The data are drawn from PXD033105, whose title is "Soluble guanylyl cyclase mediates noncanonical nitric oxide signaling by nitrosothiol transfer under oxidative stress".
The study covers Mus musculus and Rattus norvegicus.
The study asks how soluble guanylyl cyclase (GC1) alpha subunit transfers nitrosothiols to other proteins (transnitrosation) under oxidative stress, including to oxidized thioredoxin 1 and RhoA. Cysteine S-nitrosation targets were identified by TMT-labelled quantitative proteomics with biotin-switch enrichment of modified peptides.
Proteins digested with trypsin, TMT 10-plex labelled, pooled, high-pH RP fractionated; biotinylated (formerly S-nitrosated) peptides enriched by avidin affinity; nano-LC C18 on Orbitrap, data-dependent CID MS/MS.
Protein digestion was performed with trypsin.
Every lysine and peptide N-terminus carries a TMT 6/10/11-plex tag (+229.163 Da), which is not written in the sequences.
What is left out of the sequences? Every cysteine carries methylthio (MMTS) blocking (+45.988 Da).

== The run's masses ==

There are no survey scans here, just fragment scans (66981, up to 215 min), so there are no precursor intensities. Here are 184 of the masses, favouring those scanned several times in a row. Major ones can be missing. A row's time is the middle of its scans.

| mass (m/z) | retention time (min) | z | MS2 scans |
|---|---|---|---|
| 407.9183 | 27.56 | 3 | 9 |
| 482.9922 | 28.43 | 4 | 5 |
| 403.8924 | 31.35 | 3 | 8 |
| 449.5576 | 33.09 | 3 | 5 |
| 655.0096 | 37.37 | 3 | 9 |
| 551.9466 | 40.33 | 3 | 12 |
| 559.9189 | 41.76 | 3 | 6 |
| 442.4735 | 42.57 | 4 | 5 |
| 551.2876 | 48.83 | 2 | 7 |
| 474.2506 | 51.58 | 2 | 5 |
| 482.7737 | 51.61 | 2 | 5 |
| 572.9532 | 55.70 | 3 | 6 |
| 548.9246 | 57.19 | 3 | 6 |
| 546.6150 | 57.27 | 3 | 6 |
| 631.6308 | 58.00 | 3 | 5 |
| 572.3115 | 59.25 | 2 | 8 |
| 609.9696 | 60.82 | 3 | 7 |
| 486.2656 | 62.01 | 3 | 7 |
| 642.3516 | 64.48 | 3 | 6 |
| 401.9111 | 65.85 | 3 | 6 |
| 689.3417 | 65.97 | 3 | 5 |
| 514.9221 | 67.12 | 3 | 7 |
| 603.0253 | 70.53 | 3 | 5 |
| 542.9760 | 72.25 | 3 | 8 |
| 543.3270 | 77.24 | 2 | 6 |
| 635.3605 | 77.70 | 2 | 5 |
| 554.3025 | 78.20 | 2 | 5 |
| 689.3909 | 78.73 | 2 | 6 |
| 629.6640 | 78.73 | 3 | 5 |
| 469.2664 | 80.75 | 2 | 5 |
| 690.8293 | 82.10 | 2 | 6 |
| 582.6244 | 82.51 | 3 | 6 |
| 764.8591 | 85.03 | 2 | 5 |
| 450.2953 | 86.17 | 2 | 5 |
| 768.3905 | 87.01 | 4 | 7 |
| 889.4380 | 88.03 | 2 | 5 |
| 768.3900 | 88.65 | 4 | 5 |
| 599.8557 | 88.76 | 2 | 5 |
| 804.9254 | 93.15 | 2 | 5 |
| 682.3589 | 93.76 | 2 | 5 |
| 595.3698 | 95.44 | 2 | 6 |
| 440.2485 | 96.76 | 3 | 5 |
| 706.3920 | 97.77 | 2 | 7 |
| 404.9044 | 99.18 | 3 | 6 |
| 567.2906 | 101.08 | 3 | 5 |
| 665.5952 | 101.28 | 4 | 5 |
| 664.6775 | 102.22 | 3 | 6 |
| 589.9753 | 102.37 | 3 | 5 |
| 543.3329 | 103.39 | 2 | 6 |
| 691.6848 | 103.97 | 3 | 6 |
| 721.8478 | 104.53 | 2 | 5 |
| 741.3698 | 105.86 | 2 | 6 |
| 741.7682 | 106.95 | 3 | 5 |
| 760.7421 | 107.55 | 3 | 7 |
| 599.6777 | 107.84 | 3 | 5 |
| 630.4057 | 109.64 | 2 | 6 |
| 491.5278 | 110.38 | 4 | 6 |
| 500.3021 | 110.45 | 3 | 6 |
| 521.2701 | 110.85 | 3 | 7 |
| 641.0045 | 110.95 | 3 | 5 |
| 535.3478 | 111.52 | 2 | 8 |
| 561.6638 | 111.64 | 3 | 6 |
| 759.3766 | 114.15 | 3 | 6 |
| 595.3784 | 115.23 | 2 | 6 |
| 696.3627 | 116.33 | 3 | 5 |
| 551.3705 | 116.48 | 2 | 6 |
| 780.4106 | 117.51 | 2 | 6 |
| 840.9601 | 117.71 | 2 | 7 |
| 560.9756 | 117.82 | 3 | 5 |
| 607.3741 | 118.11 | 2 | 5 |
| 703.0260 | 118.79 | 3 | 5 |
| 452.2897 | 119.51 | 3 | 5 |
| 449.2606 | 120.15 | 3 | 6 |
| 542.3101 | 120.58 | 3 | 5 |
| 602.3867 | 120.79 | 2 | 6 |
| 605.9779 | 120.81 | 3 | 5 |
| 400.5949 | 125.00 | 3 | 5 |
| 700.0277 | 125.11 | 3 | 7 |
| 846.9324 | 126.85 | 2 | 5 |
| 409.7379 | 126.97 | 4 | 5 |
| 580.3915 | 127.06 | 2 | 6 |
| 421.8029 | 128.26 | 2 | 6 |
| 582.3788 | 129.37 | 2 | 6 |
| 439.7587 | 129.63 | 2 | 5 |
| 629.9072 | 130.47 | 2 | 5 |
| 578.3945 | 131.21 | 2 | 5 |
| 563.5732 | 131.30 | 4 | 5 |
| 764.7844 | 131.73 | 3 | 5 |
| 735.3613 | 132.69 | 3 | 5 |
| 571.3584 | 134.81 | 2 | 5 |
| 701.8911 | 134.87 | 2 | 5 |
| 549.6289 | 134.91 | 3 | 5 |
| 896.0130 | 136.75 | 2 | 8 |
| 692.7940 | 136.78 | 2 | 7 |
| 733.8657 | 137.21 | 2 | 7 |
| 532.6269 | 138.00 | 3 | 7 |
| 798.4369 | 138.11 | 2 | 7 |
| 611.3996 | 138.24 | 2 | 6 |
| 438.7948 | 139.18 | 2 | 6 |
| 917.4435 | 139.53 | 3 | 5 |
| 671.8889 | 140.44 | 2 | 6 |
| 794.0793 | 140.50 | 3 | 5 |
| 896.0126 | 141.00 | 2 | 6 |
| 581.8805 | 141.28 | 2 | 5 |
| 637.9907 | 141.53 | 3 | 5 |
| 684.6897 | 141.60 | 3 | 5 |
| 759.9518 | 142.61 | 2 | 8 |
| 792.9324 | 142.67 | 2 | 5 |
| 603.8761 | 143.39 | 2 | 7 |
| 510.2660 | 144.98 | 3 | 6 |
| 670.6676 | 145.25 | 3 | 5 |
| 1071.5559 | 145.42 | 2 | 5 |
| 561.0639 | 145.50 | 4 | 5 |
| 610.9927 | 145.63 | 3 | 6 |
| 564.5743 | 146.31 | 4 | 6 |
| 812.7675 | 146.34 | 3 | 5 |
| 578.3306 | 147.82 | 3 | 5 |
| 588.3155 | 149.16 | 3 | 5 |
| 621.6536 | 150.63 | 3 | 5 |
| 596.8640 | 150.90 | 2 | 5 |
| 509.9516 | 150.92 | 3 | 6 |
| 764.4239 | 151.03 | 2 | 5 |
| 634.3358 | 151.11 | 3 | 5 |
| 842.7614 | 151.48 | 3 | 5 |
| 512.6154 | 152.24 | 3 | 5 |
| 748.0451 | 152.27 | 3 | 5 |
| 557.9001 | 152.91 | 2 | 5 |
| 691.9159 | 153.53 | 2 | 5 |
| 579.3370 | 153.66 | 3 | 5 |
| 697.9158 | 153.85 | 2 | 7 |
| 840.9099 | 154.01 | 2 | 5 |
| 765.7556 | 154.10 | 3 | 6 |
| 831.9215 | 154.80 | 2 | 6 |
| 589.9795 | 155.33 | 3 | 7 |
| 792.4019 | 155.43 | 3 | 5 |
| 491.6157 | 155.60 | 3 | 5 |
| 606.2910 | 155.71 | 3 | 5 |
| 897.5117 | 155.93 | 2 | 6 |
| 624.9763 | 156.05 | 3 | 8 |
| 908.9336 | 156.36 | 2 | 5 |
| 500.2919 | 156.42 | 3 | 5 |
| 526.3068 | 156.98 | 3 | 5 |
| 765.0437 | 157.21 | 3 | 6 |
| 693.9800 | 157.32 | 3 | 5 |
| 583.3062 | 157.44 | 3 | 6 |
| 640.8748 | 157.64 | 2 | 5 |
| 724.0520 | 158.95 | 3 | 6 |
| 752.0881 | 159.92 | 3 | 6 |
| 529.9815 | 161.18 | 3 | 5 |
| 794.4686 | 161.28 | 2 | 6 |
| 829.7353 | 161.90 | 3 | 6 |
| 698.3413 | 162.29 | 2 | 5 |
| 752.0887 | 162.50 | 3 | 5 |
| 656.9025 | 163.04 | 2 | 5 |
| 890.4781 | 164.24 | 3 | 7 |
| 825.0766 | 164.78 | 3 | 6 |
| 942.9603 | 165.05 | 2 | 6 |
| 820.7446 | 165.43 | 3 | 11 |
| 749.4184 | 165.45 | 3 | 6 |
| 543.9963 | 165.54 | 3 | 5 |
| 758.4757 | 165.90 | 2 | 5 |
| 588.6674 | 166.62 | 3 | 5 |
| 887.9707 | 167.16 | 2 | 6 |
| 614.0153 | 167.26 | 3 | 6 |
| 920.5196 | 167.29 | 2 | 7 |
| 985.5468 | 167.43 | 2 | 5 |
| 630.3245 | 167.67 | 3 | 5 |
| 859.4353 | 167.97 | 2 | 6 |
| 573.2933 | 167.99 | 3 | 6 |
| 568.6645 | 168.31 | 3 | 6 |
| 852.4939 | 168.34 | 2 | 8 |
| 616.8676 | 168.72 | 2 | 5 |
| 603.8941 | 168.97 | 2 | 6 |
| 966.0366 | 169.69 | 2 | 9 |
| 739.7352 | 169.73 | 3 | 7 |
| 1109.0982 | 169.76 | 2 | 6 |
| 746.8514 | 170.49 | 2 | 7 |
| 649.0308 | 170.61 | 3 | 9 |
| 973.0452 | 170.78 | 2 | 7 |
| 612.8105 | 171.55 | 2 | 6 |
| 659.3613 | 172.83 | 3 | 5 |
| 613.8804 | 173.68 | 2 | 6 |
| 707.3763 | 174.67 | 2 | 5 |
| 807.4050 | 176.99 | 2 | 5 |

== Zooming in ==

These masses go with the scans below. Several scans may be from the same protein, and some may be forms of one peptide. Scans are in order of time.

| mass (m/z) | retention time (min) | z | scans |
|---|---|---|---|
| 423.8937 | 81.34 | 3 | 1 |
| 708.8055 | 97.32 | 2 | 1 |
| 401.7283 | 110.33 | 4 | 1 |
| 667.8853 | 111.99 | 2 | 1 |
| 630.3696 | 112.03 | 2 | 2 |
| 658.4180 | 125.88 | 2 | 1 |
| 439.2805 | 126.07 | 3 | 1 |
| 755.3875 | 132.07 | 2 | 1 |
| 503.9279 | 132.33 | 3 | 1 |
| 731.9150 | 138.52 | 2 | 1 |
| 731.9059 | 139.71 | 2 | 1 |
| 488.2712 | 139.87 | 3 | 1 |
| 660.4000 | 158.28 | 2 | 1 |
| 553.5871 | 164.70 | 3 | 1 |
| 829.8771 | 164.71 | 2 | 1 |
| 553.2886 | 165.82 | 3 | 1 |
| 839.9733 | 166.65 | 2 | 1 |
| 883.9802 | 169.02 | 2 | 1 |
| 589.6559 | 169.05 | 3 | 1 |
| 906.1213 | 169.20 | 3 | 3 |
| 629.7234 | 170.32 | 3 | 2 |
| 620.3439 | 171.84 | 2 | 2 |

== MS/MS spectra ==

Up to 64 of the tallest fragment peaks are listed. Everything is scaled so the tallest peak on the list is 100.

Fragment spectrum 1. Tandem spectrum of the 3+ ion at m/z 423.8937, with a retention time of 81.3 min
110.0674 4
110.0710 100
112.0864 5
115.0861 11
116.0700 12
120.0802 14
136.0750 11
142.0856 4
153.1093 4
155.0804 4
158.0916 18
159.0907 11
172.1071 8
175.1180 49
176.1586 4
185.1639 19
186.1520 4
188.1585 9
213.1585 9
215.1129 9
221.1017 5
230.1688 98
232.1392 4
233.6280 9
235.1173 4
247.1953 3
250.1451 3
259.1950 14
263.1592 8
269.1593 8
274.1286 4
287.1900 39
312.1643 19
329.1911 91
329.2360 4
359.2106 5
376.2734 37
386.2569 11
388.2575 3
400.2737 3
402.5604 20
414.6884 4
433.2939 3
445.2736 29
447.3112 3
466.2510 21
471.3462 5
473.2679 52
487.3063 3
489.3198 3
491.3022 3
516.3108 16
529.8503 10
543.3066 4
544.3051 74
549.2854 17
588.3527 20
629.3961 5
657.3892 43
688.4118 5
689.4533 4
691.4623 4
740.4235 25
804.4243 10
Matched peaks: imm H = 110.0710; imm R-NH3 = 112.0864; int. PG = 155.0804; y1-NH3 = 158.0916; imm W = 159.0907; y1 = 175.1180; y2-NH3 = 215.1129; cleaved tag = 230.1688; y2 = 232.1392; y4^2 = 233.6280; int. HP = 235.1173; a1 = 259.1950; b1 = 287.1900; y3-NH3 = 312.1643; y3 = 329.1911; parent-CH4SO^3 = 402.5604; a2 = 445.2736; y4 = 466.2510; b2 = 473.2679; a3 = 516.3108; b3 = 544.3051; y5-CH4SO = 549.2854; a4 = 629.3961; b4 = 657.3892; b5-CH4SO = 740.4235; b5 = 804.4243
Rank 1: GWALM[Oxidation]HPGR
Estimated confidence: confident
Source protein: Procollagen-lysine,2-oxoglutarate 5-dioxygenase 1 (Plod1, Q63321, Rattus norvegicus)

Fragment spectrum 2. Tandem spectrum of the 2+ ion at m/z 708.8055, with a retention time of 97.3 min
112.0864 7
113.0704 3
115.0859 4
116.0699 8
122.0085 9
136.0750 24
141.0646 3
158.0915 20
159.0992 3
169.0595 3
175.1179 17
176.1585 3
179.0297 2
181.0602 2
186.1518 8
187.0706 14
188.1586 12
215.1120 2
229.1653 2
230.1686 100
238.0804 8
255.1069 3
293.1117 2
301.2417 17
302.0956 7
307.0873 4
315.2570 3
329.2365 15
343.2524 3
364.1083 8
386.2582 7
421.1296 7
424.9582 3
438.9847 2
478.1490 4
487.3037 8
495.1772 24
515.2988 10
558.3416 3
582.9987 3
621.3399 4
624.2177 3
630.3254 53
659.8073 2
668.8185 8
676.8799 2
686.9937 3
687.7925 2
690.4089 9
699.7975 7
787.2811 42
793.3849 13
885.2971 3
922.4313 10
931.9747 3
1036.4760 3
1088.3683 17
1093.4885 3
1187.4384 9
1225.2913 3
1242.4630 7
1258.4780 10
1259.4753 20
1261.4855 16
Matched peaks: imm R-NH3 = 112.0864; imm Y = 136.0750; y1-NH3 = 158.0915; int. GE-H2O = 169.0595; y1 = 175.1179; int. GE = 187.0706; cleaved tag = 230.1686; int. YE = 293.1117; a1 = 301.2417; int. GED = 302.0956; y2-NH3 = 307.0873; b1 = 329.2365; y3-NH3 = 364.1083; b2 = 386.2582; y4-NH3 = 421.1296; y5-NH3 = 478.1490; a3 = 487.3037; y5 = 495.1772; b3 = 515.2988; y6 = 624.2177; b4 = 630.3254; parent-H2O^2 = 699.7975; y7 = 787.2811; b5 = 793.3849; b6 = 922.4313; b8 = 1036.4760; y10 = 1088.3683; b9 = 1093.4885
Rank 1: VGEDYEGGGCR
Estimated confidence: confident
Source protein: Procollagen-lysine,2-oxoglutarate 5-dioxygenase 1 (Plod1, Q63321, Rattus norvegicus)

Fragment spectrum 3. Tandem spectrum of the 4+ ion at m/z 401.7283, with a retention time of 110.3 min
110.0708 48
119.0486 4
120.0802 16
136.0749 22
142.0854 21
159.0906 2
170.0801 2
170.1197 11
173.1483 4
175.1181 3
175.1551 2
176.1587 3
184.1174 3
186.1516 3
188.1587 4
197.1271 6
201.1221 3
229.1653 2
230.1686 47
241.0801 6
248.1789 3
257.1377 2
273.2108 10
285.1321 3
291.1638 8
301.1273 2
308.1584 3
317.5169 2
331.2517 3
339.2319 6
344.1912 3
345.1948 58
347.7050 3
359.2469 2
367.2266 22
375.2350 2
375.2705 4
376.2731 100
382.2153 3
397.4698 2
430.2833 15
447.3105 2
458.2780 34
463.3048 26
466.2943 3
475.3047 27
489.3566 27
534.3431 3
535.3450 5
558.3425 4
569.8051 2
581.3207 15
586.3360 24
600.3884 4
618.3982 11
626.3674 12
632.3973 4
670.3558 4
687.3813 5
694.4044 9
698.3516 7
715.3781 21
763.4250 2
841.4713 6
Matched peaks: imm H = 110.0708; imm F = 120.0802; imm Y = 136.0749; b1^2 = 184.1174; cleaved tag = 230.1686; int. FH-CO = 257.1377; int. FH = 285.1321; b3^2 = 291.1638; int. HY = 301.1273; a1 = 339.2319; b4^2 = 347.7050; y1-NH3 = 359.2469; b1 = 367.2266; y1 = 376.2731; y4^2 = 382.2153; parent-NH3^4 = 397.4698; y2 = 463.3048; b2 = 466.2943; y7^2 = 569.8051; b3 = 581.3207; y3 = 626.3674; b4 = 694.4044; y4 = 763.4250; b5 = 841.4713
Rank 1: HVDLFHYSK
Estimated confidence: confident
Source protein: Procollagen-lysine,2-oxoglutarate 5-dioxygenase 1 (Plod1, Q63321, Rattus norvegicus)

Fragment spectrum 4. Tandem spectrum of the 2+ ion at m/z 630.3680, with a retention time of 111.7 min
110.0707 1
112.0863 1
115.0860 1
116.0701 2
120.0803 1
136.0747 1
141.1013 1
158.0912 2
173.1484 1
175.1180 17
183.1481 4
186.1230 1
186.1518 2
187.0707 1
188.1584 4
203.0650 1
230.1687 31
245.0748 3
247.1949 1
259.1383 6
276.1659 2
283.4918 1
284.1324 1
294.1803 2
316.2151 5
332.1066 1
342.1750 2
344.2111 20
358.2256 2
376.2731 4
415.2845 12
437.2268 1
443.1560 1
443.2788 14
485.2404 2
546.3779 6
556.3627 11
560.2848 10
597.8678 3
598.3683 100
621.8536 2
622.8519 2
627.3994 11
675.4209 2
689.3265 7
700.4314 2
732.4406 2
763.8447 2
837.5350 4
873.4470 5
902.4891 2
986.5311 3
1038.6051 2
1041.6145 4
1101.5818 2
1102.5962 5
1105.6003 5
Matched peaks: imm R-NH3 = 112.0863; y1-NH3 = 158.0912; y1 = 175.1180; cleaved tag = 230.1687; y2-NH3 = 259.1383; y2 = 276.1659; a1 = 316.2151; b1 = 344.2111; a2 = 415.2845; b2 = 443.2788; b3 = 556.3627; parent-CH4SO^2 = 598.3683; parent-NH3^2 = 621.8536; b4 = 627.3994; b6 = 837.5350
Rank 1: NVIAPLM[Oxidation]TR
Estimated confidence: confident
Source protein: Procollagen-lysine,2-oxoglutarate 5-dioxygenase 1 (Plod1, Q63321, Rattus norvegicus)

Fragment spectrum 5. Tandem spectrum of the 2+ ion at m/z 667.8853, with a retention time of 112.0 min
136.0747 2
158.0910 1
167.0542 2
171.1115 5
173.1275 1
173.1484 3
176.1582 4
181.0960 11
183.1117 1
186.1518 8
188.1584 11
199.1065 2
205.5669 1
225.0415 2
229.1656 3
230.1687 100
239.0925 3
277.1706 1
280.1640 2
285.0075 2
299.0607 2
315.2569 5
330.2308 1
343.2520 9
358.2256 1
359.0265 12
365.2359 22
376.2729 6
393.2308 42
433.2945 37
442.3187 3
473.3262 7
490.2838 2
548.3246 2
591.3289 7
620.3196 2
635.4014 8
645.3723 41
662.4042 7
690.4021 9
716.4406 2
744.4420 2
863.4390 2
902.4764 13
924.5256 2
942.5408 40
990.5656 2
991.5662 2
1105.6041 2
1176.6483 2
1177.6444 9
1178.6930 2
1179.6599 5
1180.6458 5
Matched peaks: imm Y = 136.0747; int. PT-CO = 171.1115; int. PT-H2O = 181.0960; int. PT = 199.1065; cleaved tag = 230.1687; a1 = 365.2359; y1 = 376.2729; b1 = 393.2308; y2 = 433.2945; b2 = 490.2838; y3 = 548.3246; b3 = 591.3289; y4 = 645.3723; a4 = 662.4042; b4 = 690.4021; y5 = 744.4420; b6 = 902.4764; y7-H2O = 924.5256; y7 = 942.5408
Rank 1: YPTVPDGK
Estimated confidence: confident
Source protein: Procollagen-lysine,2-oxoglutarate 5-dioxygenase 1 (Plod1, Q63321, Rattus norvegicus)

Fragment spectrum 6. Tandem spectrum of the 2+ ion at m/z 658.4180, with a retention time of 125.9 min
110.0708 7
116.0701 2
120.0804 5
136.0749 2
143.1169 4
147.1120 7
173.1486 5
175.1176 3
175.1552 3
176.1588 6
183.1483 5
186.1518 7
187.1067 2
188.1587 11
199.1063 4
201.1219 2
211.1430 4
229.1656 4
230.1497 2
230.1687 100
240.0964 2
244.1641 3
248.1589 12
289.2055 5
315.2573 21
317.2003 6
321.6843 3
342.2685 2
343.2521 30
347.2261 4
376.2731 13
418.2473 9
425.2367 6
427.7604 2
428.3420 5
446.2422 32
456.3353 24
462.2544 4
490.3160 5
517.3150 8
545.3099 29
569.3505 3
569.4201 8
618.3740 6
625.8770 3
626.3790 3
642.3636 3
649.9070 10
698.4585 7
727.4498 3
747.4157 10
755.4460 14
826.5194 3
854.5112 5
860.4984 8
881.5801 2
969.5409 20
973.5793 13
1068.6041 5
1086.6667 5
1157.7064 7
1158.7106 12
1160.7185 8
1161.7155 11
Matched peaks: cleaved tag = 230.1687; a1 = 315.2573; b1 = 343.2521; y1 = 376.2731; a2 = 428.3420; b2 = 456.3353; y2 = 490.3160; b3 = 569.4201; y3 = 618.3740; parent-NH3^2 = 649.9070; b4 = 698.4585; y4 = 747.4157; b5 = 826.5194; y5 = 860.4984; y6 = 973.5793
Rank 1: LLIEQNK
Estimated confidence: confident
Source protein: Procollagen-lysine,2-oxoglutarate 5-dioxygenase 1 (Plod1, Q63321, Rattus norvegicus)

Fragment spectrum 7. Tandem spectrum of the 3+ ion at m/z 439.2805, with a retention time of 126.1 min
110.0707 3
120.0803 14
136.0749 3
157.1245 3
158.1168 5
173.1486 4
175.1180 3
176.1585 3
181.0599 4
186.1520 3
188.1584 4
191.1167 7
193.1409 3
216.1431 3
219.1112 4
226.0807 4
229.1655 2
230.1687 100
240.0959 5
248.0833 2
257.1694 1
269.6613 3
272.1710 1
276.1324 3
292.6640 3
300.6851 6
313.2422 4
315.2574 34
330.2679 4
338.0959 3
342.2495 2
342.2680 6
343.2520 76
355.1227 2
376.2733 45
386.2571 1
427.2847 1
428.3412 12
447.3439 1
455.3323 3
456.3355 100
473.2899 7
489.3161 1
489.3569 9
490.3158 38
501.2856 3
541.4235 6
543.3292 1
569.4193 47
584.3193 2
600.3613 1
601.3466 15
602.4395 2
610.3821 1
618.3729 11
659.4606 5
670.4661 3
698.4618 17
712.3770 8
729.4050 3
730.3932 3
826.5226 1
The same neutral mass as scan 6, in a different charge state and at about the same time. Shared peaks include that scan's b1, b2, b3, b4, b5, y1, y2 and y3.
Matched peaks: cleaved tag = 230.1687; a1 = 315.2574; b1 = 343.2520; y1 = 376.2733; a2 = 428.3412; b2 = 456.3355; y2-NH3 = 473.2899; y2 = 490.3158; a3 = 541.4235; b3 = 569.4193; y3-H2O = 600.3613; y3-NH3 = 601.3466; y3 = 618.3729; a4 = 670.4661; b4 = 698.4618; y4-H2O = 729.4050; y4-NH3 = 730.3932; b5 = 826.5226
Rank 1: LLIEQNK
Estimated confidence: confident
Source protein: Procollagen-lysine,2-oxoglutarate 5-dioxygenase 1 (Plod1, Q63321, Rattus norvegicus)

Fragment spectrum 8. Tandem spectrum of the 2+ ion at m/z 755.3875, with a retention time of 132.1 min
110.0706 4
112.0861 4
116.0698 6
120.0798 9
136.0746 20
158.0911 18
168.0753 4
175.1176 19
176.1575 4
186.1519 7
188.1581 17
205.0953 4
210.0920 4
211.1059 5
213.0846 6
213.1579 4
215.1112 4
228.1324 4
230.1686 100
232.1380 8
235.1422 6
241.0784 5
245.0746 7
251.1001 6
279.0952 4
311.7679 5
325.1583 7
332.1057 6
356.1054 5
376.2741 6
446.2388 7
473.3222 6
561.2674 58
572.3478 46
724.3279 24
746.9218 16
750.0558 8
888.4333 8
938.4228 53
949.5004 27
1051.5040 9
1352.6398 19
Matched peaks: imm R-NH3 = 112.0861; imm Y = 136.0746; y1-NH3 = 158.0911; y1 = 175.1176; int. IV = 213.1579; y2-NH3 = 215.1112; int. VQ = 228.1324; cleaved tag = 230.1686; y2 = 232.1380; int. ED = 245.0746; int. DY-CO = 251.1001; int. DY = 279.0952; b2 = 446.2388; b3 = 561.2674; y5 = 572.3478; b4 = 724.3279; b6 = 938.4228; y8 = 949.5004; b7 = 1051.5040
Rank 1: SEDYVDIVQGR
Estimated confidence: confident
Source protein: Procollagen-lysine,2-oxoglutarate 5-dioxygenase 1 (Plod1, Q63321, Rattus norvegicus)

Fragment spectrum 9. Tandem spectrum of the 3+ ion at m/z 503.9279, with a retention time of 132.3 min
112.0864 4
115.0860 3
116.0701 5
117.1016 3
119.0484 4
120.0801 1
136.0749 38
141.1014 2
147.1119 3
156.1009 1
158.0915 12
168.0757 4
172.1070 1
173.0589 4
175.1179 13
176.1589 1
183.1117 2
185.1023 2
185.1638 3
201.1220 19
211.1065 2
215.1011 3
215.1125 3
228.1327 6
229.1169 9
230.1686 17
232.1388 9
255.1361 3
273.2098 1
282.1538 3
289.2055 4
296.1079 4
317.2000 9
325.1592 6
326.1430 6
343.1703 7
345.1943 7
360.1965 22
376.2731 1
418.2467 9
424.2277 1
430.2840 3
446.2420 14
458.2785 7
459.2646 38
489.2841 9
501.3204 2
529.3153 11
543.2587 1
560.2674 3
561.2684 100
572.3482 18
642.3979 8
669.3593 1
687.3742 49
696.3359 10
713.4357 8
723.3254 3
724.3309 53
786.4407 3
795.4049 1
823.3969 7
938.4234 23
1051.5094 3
The same neutral mass as scan 8, in a different charge state and at about the same time. Shared peaks include that scan's b2, b3, b4, b6, b7, y1, y2 and y5.
Matched peaks: imm R-NH3 = 112.0864; imm Y = 136.0749; y1-NH3 = 158.0915; y1 = 175.1179; int. DI-CO = 201.1220; int. VD = 215.1011; y2-NH3 = 215.1125; int. VQ = 228.1327; int. DI = 229.1169; cleaved tag = 230.1686; y2 = 232.1388; a1 = 289.2055; b1 = 317.2000; y3-NH3 = 343.1703; y3 = 360.1965; a2 = 418.2467; b2 = 446.2420; y4 = 459.2646; b3-H2O = 543.2587; b3 = 561.2684; y5 = 572.3482; y6-H2O = 669.3593; y6 = 687.3742; a4 = 696.3359; b4 = 724.3309; y7 = 786.4407; a5 = 795.4049; b5 = 823.3969; b6 = 938.4234; b7 = 1051.5094
Rank 1: SEDYVDIVQGR
Estimated confidence: confident
Source protein: Procollagen-lysine,2-oxoglutarate 5-dioxygenase 1 (Plod1, Q63321, Rattus norvegicus)

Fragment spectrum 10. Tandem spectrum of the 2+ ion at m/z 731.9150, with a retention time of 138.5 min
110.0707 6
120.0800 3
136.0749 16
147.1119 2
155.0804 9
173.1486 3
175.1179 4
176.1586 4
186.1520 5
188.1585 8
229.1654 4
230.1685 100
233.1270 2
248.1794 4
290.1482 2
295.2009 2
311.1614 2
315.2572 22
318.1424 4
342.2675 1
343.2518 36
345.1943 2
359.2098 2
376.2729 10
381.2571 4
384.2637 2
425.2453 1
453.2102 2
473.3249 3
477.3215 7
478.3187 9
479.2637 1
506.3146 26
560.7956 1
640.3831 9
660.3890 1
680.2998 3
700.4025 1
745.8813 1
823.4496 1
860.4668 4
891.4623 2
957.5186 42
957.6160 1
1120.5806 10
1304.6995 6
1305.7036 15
Matched peaks: imm Y = 136.0749; int. PG = 155.0804; cleaved tag = 230.1685; a1 = 315.2572; int. YPG = 318.1424; b1 = 343.2518; y1 = 376.2729; y2 = 477.3215; a2 = 478.3187; y6^2 = 479.2637; b2 = 506.3146; y7^2 = 560.7956; y3 = 640.3831; b4 = 660.3890; b5 = 823.4496; y5 = 860.4668; y6 = 957.5186; y7 = 1120.5806
Rank 1: LYPGYYTK
Estimated confidence: confident
Source protein: Procollagen-lysine,2-oxoglutarate 5-dioxygenase 1 (Plod1, Q63321, Rattus norvegicus)

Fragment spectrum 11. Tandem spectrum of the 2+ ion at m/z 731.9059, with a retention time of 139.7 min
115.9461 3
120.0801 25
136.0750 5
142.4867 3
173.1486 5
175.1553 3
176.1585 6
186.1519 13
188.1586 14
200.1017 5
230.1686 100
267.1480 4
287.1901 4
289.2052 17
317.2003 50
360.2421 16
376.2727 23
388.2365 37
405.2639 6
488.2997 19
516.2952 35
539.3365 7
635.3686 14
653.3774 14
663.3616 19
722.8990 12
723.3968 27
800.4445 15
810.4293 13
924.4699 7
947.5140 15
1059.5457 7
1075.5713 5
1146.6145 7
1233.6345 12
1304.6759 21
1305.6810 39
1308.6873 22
Matched peaks: imm F = 120.0801; imm Y = 136.0750; int. AQ = 200.1017; cleaved tag = 230.1686; a1 = 289.2052; b1 = 317.2003; a2 = 360.2421; y1 = 376.2727; b2 = 388.2365; a3 = 488.2997; b3 = 516.2952; y2 = 539.3365; y3-H2O = 635.3686; y3 = 653.3774; b4 = 663.3616; parent-H2O^2 = 722.8990; parent-NH3^2 = 723.3968; y4 = 800.4445; b5 = 810.4293; b6 = 924.4699; y5 = 947.5140; y6 = 1075.5713; y7 = 1146.6145
Rank 1: SAQFFNYK
Estimated confidence: confident
Source protein: Procollagen-lysine,2-oxoglutarate 5-dioxygenase 1 (Plod1, Q63321, Rattus norvegicus)

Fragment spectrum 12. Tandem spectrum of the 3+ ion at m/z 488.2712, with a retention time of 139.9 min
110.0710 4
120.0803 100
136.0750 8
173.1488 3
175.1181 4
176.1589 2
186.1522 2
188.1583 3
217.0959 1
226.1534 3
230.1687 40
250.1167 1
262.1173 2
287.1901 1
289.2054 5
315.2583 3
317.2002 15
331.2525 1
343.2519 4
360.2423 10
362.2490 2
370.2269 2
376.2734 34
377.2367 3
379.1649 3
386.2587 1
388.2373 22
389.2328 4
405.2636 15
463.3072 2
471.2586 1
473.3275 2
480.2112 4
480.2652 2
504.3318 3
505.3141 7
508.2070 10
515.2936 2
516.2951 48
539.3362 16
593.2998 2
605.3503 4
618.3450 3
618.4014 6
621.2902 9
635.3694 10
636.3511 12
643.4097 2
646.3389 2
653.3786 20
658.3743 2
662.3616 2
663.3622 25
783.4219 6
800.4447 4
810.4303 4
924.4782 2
Same neutral mass as scan 11, at another charge and at about the same time. Recurring here: scan 11's b3, b4, b5, b6, y1, y2, y3 and y4.
Matched peaks: imm F = 120.0803; imm Y = 136.0750; cleaved tag = 230.1687; int. FN = 262.1173; a1 = 289.2054; b1 = 317.2002; a2 = 360.2423; b2-H2O = 370.2269; y1 = 376.2734; b2 = 388.2373; b3 = 516.2951; y2 = 539.3362; y3-H2O = 635.3694; y3-NH3 = 636.3511; b4-NH3 = 646.3389; y3 = 653.3786; b4 = 663.3622; y4-NH3 = 783.4219; y4 = 800.4447; b5 = 810.4303; b6 = 924.4782
Rank 1: SAQFFNYK
Estimated confidence: confident
Source protein: Procollagen-lysine,2-oxoglutarate 5-dioxygenase 1 (Plod1, Q63321, Rattus norvegicus)

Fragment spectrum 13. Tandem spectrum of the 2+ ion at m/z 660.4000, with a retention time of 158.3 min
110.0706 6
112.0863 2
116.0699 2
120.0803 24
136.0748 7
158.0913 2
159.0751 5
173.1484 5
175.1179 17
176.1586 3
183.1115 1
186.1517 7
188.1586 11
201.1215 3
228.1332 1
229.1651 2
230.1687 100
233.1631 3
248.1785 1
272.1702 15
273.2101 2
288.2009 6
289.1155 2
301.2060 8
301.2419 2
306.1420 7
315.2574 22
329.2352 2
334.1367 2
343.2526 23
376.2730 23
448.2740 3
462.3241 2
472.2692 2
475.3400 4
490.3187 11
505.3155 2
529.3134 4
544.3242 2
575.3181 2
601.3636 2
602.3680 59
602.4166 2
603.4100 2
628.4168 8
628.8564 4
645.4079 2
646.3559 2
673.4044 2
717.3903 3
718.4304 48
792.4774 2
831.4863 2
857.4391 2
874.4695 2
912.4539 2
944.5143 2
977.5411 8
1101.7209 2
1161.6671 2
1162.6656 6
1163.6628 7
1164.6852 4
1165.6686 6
Matched peaks: imm F = 120.0803; cleaved tag = 230.1687; a1 = 315.2574; b1 = 343.2526; y1 = 376.2730; a2 = 462.3241; b2 = 490.3187; y2 = 505.3155; y3 = 602.3680; b3 = 603.4100; y4 = 717.3903; b4 = 718.4304; b6 = 944.5143; y6 = 977.5411
Rank 1: IFLDPEK
Estimated confidence: confident
Source protein: Procollagen-lysine,2-oxoglutarate 5-dioxygenase 1 (Plod1, Q63321, Rattus norvegicus)

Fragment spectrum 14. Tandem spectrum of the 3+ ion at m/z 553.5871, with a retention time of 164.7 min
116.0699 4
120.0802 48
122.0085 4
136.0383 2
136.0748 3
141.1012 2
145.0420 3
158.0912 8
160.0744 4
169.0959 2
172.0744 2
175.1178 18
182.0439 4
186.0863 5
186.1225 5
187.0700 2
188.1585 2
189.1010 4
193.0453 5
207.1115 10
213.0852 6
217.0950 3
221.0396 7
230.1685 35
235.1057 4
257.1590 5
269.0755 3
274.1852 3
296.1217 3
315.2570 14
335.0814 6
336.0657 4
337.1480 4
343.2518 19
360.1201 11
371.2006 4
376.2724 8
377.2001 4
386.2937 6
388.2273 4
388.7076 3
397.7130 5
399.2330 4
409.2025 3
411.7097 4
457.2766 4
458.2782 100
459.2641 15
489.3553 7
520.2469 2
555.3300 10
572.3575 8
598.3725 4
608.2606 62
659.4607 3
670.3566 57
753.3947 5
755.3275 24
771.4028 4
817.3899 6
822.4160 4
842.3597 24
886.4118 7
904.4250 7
Matched peaks: imm F = 120.0802; y1-NH3 = 158.0912; y1 = 175.1178; int. AN = 186.0863; int. CA-CO = 193.0453; int. SF-CO = 207.1115; int. DP = 213.0852; int. SF-H2O = 217.0950; int. CA = 221.0396; cleaved tag = 230.1685; int. SF = 235.1057; y2-NH3 = 257.1590; y2 = 274.1852; y5-NH3^2 = 296.1217; a1 = 315.2570; int. CAN = 335.0814; b1 = 343.2518; int. PDM[Oxidation] = 360.1201; y3-NH3 = 371.2006; y3 = 388.2273; b2 = 458.2782; y4 = 459.2641; b3 = 555.3300; y5 = 608.2606; b4 = 670.3566; b5-CH4SO = 753.3947; y6 = 755.3275; b5 = 817.3899; y7 = 842.3597; b6-H2O = 886.4118; b6 = 904.4250
Rank 1: LDPDM[Oxidation]SFCANVR
Estimated confidence: confident
Source protein: Procollagen-lysine,2-oxoglutarate 5-dioxygenase 1 (Plod1, Q63321, Rattus norvegicus)

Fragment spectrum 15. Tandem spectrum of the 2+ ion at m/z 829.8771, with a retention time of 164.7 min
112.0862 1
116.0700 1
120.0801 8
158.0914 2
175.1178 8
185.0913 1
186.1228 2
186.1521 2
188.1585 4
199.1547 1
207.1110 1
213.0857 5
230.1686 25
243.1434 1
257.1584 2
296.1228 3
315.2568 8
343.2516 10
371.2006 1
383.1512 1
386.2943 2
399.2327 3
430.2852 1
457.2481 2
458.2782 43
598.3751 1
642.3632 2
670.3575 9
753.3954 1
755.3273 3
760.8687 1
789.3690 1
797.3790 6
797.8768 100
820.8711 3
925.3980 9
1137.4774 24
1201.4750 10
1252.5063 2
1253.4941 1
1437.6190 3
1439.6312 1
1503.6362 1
The same neutral mass as scan 14, at another charge and at about the same time. Shared peaks include scan 14's b1, b2, b4, y1 and y6.
Matched peaks: imm R-NH3 = 112.0862; imm F = 120.0801; y1-NH3 = 158.0914; y1 = 175.1178; cleaved tag = 230.1686; y2-NH3 = 257.1584; a1 = 315.2568; b1 = 343.2516; y3-NH3 = 371.2006; a2 = 430.2852; b2 = 458.2782; a4 = 642.3632; b4 = 670.3575; b5-CH4SO = 753.3954; y6 = 755.3273; parent-CH4SO^2 = 797.8768; parent-H2O^2 = 820.8711; y8-CH4SO = 925.3980; y10-CH4SO = 1137.4774; y10 = 1201.4750; y11-CH4SO = 1252.5063
Rank 1: LDPDM[Oxidation]SFCANVR
Estimated confidence: probable
Source protein: Procollagen-lysine,2-oxoglutarate 5-dioxygenase 1 (Plod1, Q63321, Rattus norvegicus)

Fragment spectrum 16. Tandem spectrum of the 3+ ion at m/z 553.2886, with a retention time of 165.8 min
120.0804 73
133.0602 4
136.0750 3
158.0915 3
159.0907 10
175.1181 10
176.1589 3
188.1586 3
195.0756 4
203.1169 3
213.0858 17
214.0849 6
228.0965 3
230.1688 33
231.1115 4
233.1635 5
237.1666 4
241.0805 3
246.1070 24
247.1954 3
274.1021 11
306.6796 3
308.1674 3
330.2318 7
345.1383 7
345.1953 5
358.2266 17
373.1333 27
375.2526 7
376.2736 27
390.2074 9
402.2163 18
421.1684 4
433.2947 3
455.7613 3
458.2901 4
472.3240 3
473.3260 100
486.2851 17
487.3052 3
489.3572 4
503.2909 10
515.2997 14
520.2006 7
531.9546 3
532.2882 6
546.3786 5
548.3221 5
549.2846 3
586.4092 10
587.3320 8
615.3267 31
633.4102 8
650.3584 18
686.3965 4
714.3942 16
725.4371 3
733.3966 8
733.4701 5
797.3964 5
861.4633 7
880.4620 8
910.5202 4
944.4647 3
Matched peaks: imm F = 120.0804; y1-NH3 = 158.0915; y1 = 175.1181; cleaved tag = 230.1688; a1 = 330.2318; b1 = 358.2266; y3 = 390.2074; a2 = 458.2901; b2 = 486.2851; y4 = 503.2909; parent-CH4SO^3 = 531.9546; parent-CH4SO^3 iso1 = 532.2882; a3 = 587.3320; b3 = 615.3267; y5 = 650.3584; a4 = 686.3965; b4 = 714.3942; y6-CH4SO = 733.3966; y6 = 797.3964; b5 = 861.4633; y7-CH4SO = 880.4620; y7 = 944.4647
Rank 1: QQEVFM[Oxidation]FLTNR
Estimated confidence: confident
Source protein: Procollagen-lysine,2-oxoglutarate 5-dioxygenase 1 (Plod1, Q63321, Rattus norvegicus)

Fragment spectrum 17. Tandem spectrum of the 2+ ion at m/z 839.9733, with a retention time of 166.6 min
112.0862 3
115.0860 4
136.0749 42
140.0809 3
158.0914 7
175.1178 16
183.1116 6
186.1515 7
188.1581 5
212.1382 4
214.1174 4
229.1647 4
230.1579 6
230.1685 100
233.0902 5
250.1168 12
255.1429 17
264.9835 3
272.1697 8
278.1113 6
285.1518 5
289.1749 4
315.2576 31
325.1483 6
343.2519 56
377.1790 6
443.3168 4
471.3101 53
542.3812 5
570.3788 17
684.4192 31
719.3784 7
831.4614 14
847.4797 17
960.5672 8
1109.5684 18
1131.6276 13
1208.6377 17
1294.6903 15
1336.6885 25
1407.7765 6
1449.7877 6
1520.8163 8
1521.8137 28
Matched peaks: imm R-NH3 = 112.0862; imm Y = 136.0749; y1-NH3 = 158.0914; y1 = 175.1178; int. VN = 214.1174; cleaved tag = 230.1685; int. NY-CO = 250.1168; y2-NH3 = 255.1429; y2 = 272.1697; int. NY = 278.1113; int. LGN = 285.1518; a1 = 315.2576; b1 = 343.2519; int. VNY = 377.1790; a2 = 443.3168; b2 = 471.3101; a3 = 542.3812; b3 = 570.3788; b4 = 684.4192; y6 = 719.3784; parent-NH3^2 = 831.4614; b5 = 847.4797; b6 = 960.5672; y9 = 1109.5684; b8 = 1131.6276; y10 = 1208.6377; b9 = 1294.6903; y11 = 1336.6885; b10 = 1407.7765
Rank 1: LQVNYLGNYIPR
Estimated confidence: confident
Source protein: Procollagen-lysine,2-oxoglutarate 5-dioxygenase 1 (Plod1, Q63321, Rattus norvegicus)

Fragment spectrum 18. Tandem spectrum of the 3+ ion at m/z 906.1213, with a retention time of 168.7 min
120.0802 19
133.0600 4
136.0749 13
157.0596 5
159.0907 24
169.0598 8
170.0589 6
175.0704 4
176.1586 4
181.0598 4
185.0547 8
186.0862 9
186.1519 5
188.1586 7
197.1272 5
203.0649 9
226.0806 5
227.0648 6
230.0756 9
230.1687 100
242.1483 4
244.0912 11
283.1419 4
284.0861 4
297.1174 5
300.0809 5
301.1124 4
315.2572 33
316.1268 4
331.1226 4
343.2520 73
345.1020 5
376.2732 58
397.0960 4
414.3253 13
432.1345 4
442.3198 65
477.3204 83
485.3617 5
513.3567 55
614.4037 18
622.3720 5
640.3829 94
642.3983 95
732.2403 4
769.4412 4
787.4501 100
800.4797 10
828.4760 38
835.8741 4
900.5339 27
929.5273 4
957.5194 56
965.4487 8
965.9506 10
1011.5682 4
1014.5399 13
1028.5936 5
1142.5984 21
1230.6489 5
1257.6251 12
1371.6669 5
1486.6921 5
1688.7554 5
Matched peaks: imm F = 120.0802; imm Y = 136.0749; imm W = 159.0907; int. DS-CO = 175.0704; int. DS-H2O = 185.0547; int. GQ = 186.0862; int. DS = 203.0649; int. DN = 230.0756; cleaved tag = 230.1687; int. QL = 242.1483; int. QD = 244.0912; int. GQD = 301.1124; a1 = 315.2572; int. EW = 316.1268; int. SDQ = 331.1226; b1 = 343.2520; int. DND = 345.1020; y1 = 376.2732; a2 = 414.3253; int. DNDS = 432.1345; b2 = 442.3198; y2 = 477.3204; a3 = 485.3617; b3 = 513.3567; a4 = 614.4037; y3-H2O = 622.3720; y3 = 640.3829; b4 = 642.3983; y4-H2O = 769.4412; y4 = 787.4501; a5 = 800.4797; b5 = 828.4760; y5 = 900.5339; a6 = 929.5273; b6 = 957.5194; y6-NH3 = 1011.5682; b7 = 1014.5399; y6 = 1028.5936; b8 = 1142.5984; y8 = 1230.6489; b9 = 1257.6251; b10 = 1371.6669; b11 = 1486.6921; b13 = 1688.7554
Rank 1: LVAEWEGQDNDSDQLFYTK
Estimated confidence: confident
Source protein: Procollagen-lysine,2-oxoglutarate 5-dioxygenase 1 (Plod1, Q63321, Rattus norvegicus)

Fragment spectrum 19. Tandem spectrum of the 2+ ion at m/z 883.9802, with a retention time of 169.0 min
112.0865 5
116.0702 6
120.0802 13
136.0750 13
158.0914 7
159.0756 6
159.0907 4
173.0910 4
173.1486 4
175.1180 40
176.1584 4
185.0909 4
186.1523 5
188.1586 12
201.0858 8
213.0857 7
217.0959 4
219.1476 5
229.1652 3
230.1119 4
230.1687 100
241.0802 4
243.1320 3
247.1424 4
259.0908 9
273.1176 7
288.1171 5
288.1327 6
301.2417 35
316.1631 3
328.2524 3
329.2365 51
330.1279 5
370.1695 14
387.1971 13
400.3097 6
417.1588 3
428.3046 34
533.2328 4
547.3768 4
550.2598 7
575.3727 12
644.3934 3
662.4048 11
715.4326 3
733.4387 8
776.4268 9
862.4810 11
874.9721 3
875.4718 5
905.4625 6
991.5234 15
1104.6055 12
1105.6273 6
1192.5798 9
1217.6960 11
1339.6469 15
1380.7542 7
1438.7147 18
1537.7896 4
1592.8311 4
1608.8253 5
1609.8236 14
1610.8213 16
Matched peaks: imm R-NH3 = 112.0865; imm F = 120.0802; imm Y = 136.0750; y1-NH3 = 158.0914; int. SA = 159.0756; int. AE-CO = 173.0910; y1 = 175.1180; int. PD-CO = 185.0909; int. AE = 201.0858; int. PD = 213.0857; int. VF-CO = 219.1476; cleaved tag = 230.1687; int. EE-H2O = 241.0802; int. EL = 243.1320; int. VF = 247.1424; int. EE = 259.0908; y2-NH3 = 273.1176; int. SAE = 288.1171; a1 = 301.2417; b1 = 329.2365; int. AEE = 330.1279; y3-NH3 = 370.1695; y3 = 387.1971; a2 = 400.3097; int. SAEE = 417.1588; b2 = 428.3046; y4-NH3 = 533.2328; a3 = 547.3768; y4 = 550.2598; b3 = 575.3727; b4-H2O = 644.3934; b4 = 662.4048; b5-H2O = 715.4326; b5 = 733.4387; y6 = 776.4268; b6 = 862.4810; parent-H2O^2 = 874.9721; parent-H2O^2 iso1 = 875.4718; y7 = 905.4625; b7 = 991.5234; b8 = 1104.6055; y10 = 1192.5798; b9 = 1217.6960; y11 = 1339.6469; b10 = 1380.7542; y12 = 1438.7147; b12 = 1592.8311
Rank 1: VVFSAEELIYPDR
Estimated confidence: confident
Source protein: Procollagen-lysine,2-oxoglutarate 5-dioxygenase 1 (Plod1, Q63321, Rattus norvegicus)

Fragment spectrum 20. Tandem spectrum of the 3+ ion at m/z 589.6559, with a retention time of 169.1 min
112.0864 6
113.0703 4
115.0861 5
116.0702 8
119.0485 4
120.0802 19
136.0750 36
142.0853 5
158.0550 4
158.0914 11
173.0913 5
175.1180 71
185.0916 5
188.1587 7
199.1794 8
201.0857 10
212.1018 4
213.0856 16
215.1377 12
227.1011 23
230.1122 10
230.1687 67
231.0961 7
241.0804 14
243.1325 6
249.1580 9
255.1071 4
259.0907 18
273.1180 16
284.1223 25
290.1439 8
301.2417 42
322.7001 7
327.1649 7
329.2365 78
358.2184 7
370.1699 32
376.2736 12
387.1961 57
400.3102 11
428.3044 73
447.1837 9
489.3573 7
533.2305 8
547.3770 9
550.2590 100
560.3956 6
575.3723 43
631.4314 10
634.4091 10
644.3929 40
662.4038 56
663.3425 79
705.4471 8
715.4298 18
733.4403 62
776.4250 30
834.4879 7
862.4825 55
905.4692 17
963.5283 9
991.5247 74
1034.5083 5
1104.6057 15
Same neutral mass as scan 19, at another charge and at about the same time. Shared peaks include that scan's b6, b7, b8, y1, y3, y4, y6 and y7.
Matched peaks: imm R-NH3 = 112.0864; imm F = 120.0802; imm Y = 136.0750; y1-NH3 = 158.0914; int. AE-CO = 173.0913; y1 = 175.1180; int. PD-CO = 185.0916; int. AE = 201.0857; int. PD = 213.0856; int. EL-CO = 215.1377; cleaved tag = 230.1687; int. EE-CO = 231.0961; int. EE-H2O = 241.0804; int. EL = 243.1325; int. EE = 259.0907; y2-NH3 = 273.1180; y2 = 290.1439; a1 = 301.2417; b1 = 329.2365; y3-NH3 = 370.1699; y3 = 387.1961; a2 = 400.3102; b2 = 428.3044; y4-NH3 = 533.2305; a3 = 547.3770; y4 = 550.2590; b3 = 575.3723; a4 = 634.4091; b4-H2O = 644.3929; b4 = 662.4038; y5 = 663.3425; a5 = 705.4471; b5-H2O = 715.4298; b5 = 733.4403; y6 = 776.4250; a6 = 834.4879; b6 = 862.4825; y7 = 905.4692; a7 = 963.5283; b7 = 991.5247; y8 = 1034.5083; b8 = 1104.6057
Rank 1: VVFSAEELIYPDR
Estimated confidence: confident
Source protein: Procollagen-lysine,2-oxoglutarate 5-dioxygenase 1 (Plod1, Q63321, Rattus norvegicus)

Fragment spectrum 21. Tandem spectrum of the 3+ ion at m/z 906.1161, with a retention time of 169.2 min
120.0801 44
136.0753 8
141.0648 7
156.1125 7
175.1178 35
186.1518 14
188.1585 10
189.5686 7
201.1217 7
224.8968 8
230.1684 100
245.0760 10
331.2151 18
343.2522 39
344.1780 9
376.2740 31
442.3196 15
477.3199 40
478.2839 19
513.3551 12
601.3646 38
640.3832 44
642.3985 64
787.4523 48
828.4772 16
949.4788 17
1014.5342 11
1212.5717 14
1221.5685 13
Same precursor as scan 18 and at about the same time. Shared peaks include scan 18's b3, b4, b5, b7, y1, y2, y3 and y4.
Matched peaks: imm F = 120.0801; imm Y = 136.0753; cleaved tag = 230.1684; b1 = 343.2522; y1 = 376.2740; b2 = 442.3196; y2 = 477.3199; b3 = 513.3551; y3 = 640.3832; b4 = 642.3985; y4 = 787.4523; b5 = 828.4772; b7 = 1014.5342
Rank 1: LVAEWEGQDNDSDQLFYTK
Estimated confidence: confident
Source protein: Procollagen-lysine,2-oxoglutarate 5-dioxygenase 1 (Plod1, Q63321, Rattus norvegicus)

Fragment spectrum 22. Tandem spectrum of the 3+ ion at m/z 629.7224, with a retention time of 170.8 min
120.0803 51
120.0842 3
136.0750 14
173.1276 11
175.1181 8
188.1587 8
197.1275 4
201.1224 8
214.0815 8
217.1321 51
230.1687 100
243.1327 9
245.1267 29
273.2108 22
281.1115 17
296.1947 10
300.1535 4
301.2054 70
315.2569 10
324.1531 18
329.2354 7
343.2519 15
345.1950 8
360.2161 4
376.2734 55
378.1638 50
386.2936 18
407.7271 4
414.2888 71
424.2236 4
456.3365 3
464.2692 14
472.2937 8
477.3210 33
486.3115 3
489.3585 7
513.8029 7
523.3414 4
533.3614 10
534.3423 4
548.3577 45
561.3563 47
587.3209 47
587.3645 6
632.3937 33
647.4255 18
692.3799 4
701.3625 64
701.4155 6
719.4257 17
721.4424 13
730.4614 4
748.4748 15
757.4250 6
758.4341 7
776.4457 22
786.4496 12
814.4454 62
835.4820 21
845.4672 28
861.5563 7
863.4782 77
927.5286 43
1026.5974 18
Matched peaks: cleaved tag = 230.1687; a1 = 315.2569; b1 = 343.2519; y1 = 376.2734; b2 = 472.2937; y2 = 477.3210; y3 = 548.3577; b3 = 587.3209; y4 = 647.4255; b4 = 701.3625; y5-H2O = 730.4614; y5 = 748.4748; a5 = 786.4496; b5 = 814.4454; y6 = 861.5563; b6 = 927.5286; b7 = 1026.5974
Rank 1: LEDNLLVLTVATK
Estimated confidence: confident
Source protein: Procollagen-lysine,2-oxoglutarate 5-dioxygenase 1 (Plod1, Q63321, Rattus norvegicus)

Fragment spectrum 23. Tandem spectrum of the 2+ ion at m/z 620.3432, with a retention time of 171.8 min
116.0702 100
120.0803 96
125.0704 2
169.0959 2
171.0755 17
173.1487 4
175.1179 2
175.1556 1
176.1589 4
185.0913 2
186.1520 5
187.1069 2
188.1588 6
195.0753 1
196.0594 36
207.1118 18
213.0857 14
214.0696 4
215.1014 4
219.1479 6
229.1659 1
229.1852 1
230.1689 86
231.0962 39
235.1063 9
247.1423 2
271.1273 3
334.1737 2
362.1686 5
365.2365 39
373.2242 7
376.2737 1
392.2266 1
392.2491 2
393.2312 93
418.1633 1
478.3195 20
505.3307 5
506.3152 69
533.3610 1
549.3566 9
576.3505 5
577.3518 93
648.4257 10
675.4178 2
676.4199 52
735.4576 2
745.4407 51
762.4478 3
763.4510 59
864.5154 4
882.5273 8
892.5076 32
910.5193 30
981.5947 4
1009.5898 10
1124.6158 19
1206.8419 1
Matched peaks: y1 = 116.0702; imm F = 120.0803; int. VS-H2O = 169.0959; int. VS = 187.1069; int. SF-CO = 207.1118; y2-H2O = 213.0857; int. VD = 215.1014; int. FV-CO = 219.1479; cleaved tag = 230.1689; y2 = 231.0962; int. SF = 235.1063; int. FV = 247.1423; int. VSF = 334.1737; int. FVD = 362.1686; a1 = 365.2365; b1 = 393.2312; a2 = 478.3195; b2 = 506.3152; a3 = 549.3566; b3 = 577.3518; a4 = 648.4257; b4 = 676.4199; a5 = 735.4576; b5-H2O = 745.4407; b5 = 763.4510; a6 = 882.5273; b6-H2O = 892.5076; b6 = 910.5193; a7 = 981.5947; b7 = 1009.5898; b8 = 1124.6158
Rank 1: YIAVSFVDP
Estimated confidence: confident
Source protein: Procollagen-lysine,2-oxoglutarate 5-dioxygenase 1 (Plod1, Q63321, Rattus norvegicus)

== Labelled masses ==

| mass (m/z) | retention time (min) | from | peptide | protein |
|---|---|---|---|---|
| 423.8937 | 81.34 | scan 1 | GWALM[Oxidation]HPGR | Plod1 |
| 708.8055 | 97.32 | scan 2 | VGEDYEGGGCR | Plod1 |
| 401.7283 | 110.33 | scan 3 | HVDLFHYSK | Plod1 |
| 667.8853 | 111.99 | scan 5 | YPTVPDGK | Plod1 |
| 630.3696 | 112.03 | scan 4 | NVIAPLM[Oxidation]TR | Plod1 |
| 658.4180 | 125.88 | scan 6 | LLIEQNK | Plod1 |
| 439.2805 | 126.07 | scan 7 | LLIEQNK | Plod1 |
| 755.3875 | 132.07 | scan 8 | SEDYVDIVQGR | Plod1 |
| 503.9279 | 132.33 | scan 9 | SEDYVDIVQGR | Plod1 |
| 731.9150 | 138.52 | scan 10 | LYPGYYTK | Plod1 |
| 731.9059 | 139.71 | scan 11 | SAQFFNYK | Plod1 |
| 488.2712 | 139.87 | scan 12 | SAQFFNYK | Plod1 |
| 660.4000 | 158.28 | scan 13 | IFLDPEK | Plod1 |
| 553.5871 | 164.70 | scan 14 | LDPDM[Oxidation]SFCANVR | Plod1 |
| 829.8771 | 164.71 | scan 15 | LDPDM[Oxidation]SFCANVR | Plod1 |
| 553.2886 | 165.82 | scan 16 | QQEVFM[Oxidation]FLTNR | Plod1 |
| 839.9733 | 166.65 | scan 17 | LQVNYLGNYIPR | Plod1 |
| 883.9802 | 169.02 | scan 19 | VVFSAEELIYPDR | Plod1 |
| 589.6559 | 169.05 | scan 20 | VVFSAEELIYPDR | Plod1 |
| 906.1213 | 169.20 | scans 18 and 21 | LVAEWEGQDNDSDQLFYTK | Plod1 |
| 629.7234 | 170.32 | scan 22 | LEDNLLVLTVATK | Plod1 |
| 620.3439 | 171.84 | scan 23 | YIAVSFVDP | Plod1 |

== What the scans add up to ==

- Scans 1, 2, 3, 4, 5, 6, 7, 8, 9, 10, 11, 12, 13, 14, 15, 16, 17, 18, 19, 20, 21, 22 and 23: 17 peptides of Procollagen-lysine,2-oxoglutarate 5-dioxygenase 1 (Plod1, Q63321, Rattus norvegicus). These scans cover residues 24-36, 47-54, 125-137, 143-150, 168-193, 249-260, 396-411, 432-442, 469-500, 628-635, 672-682, 696-704 and 720-728 of its 728 residues.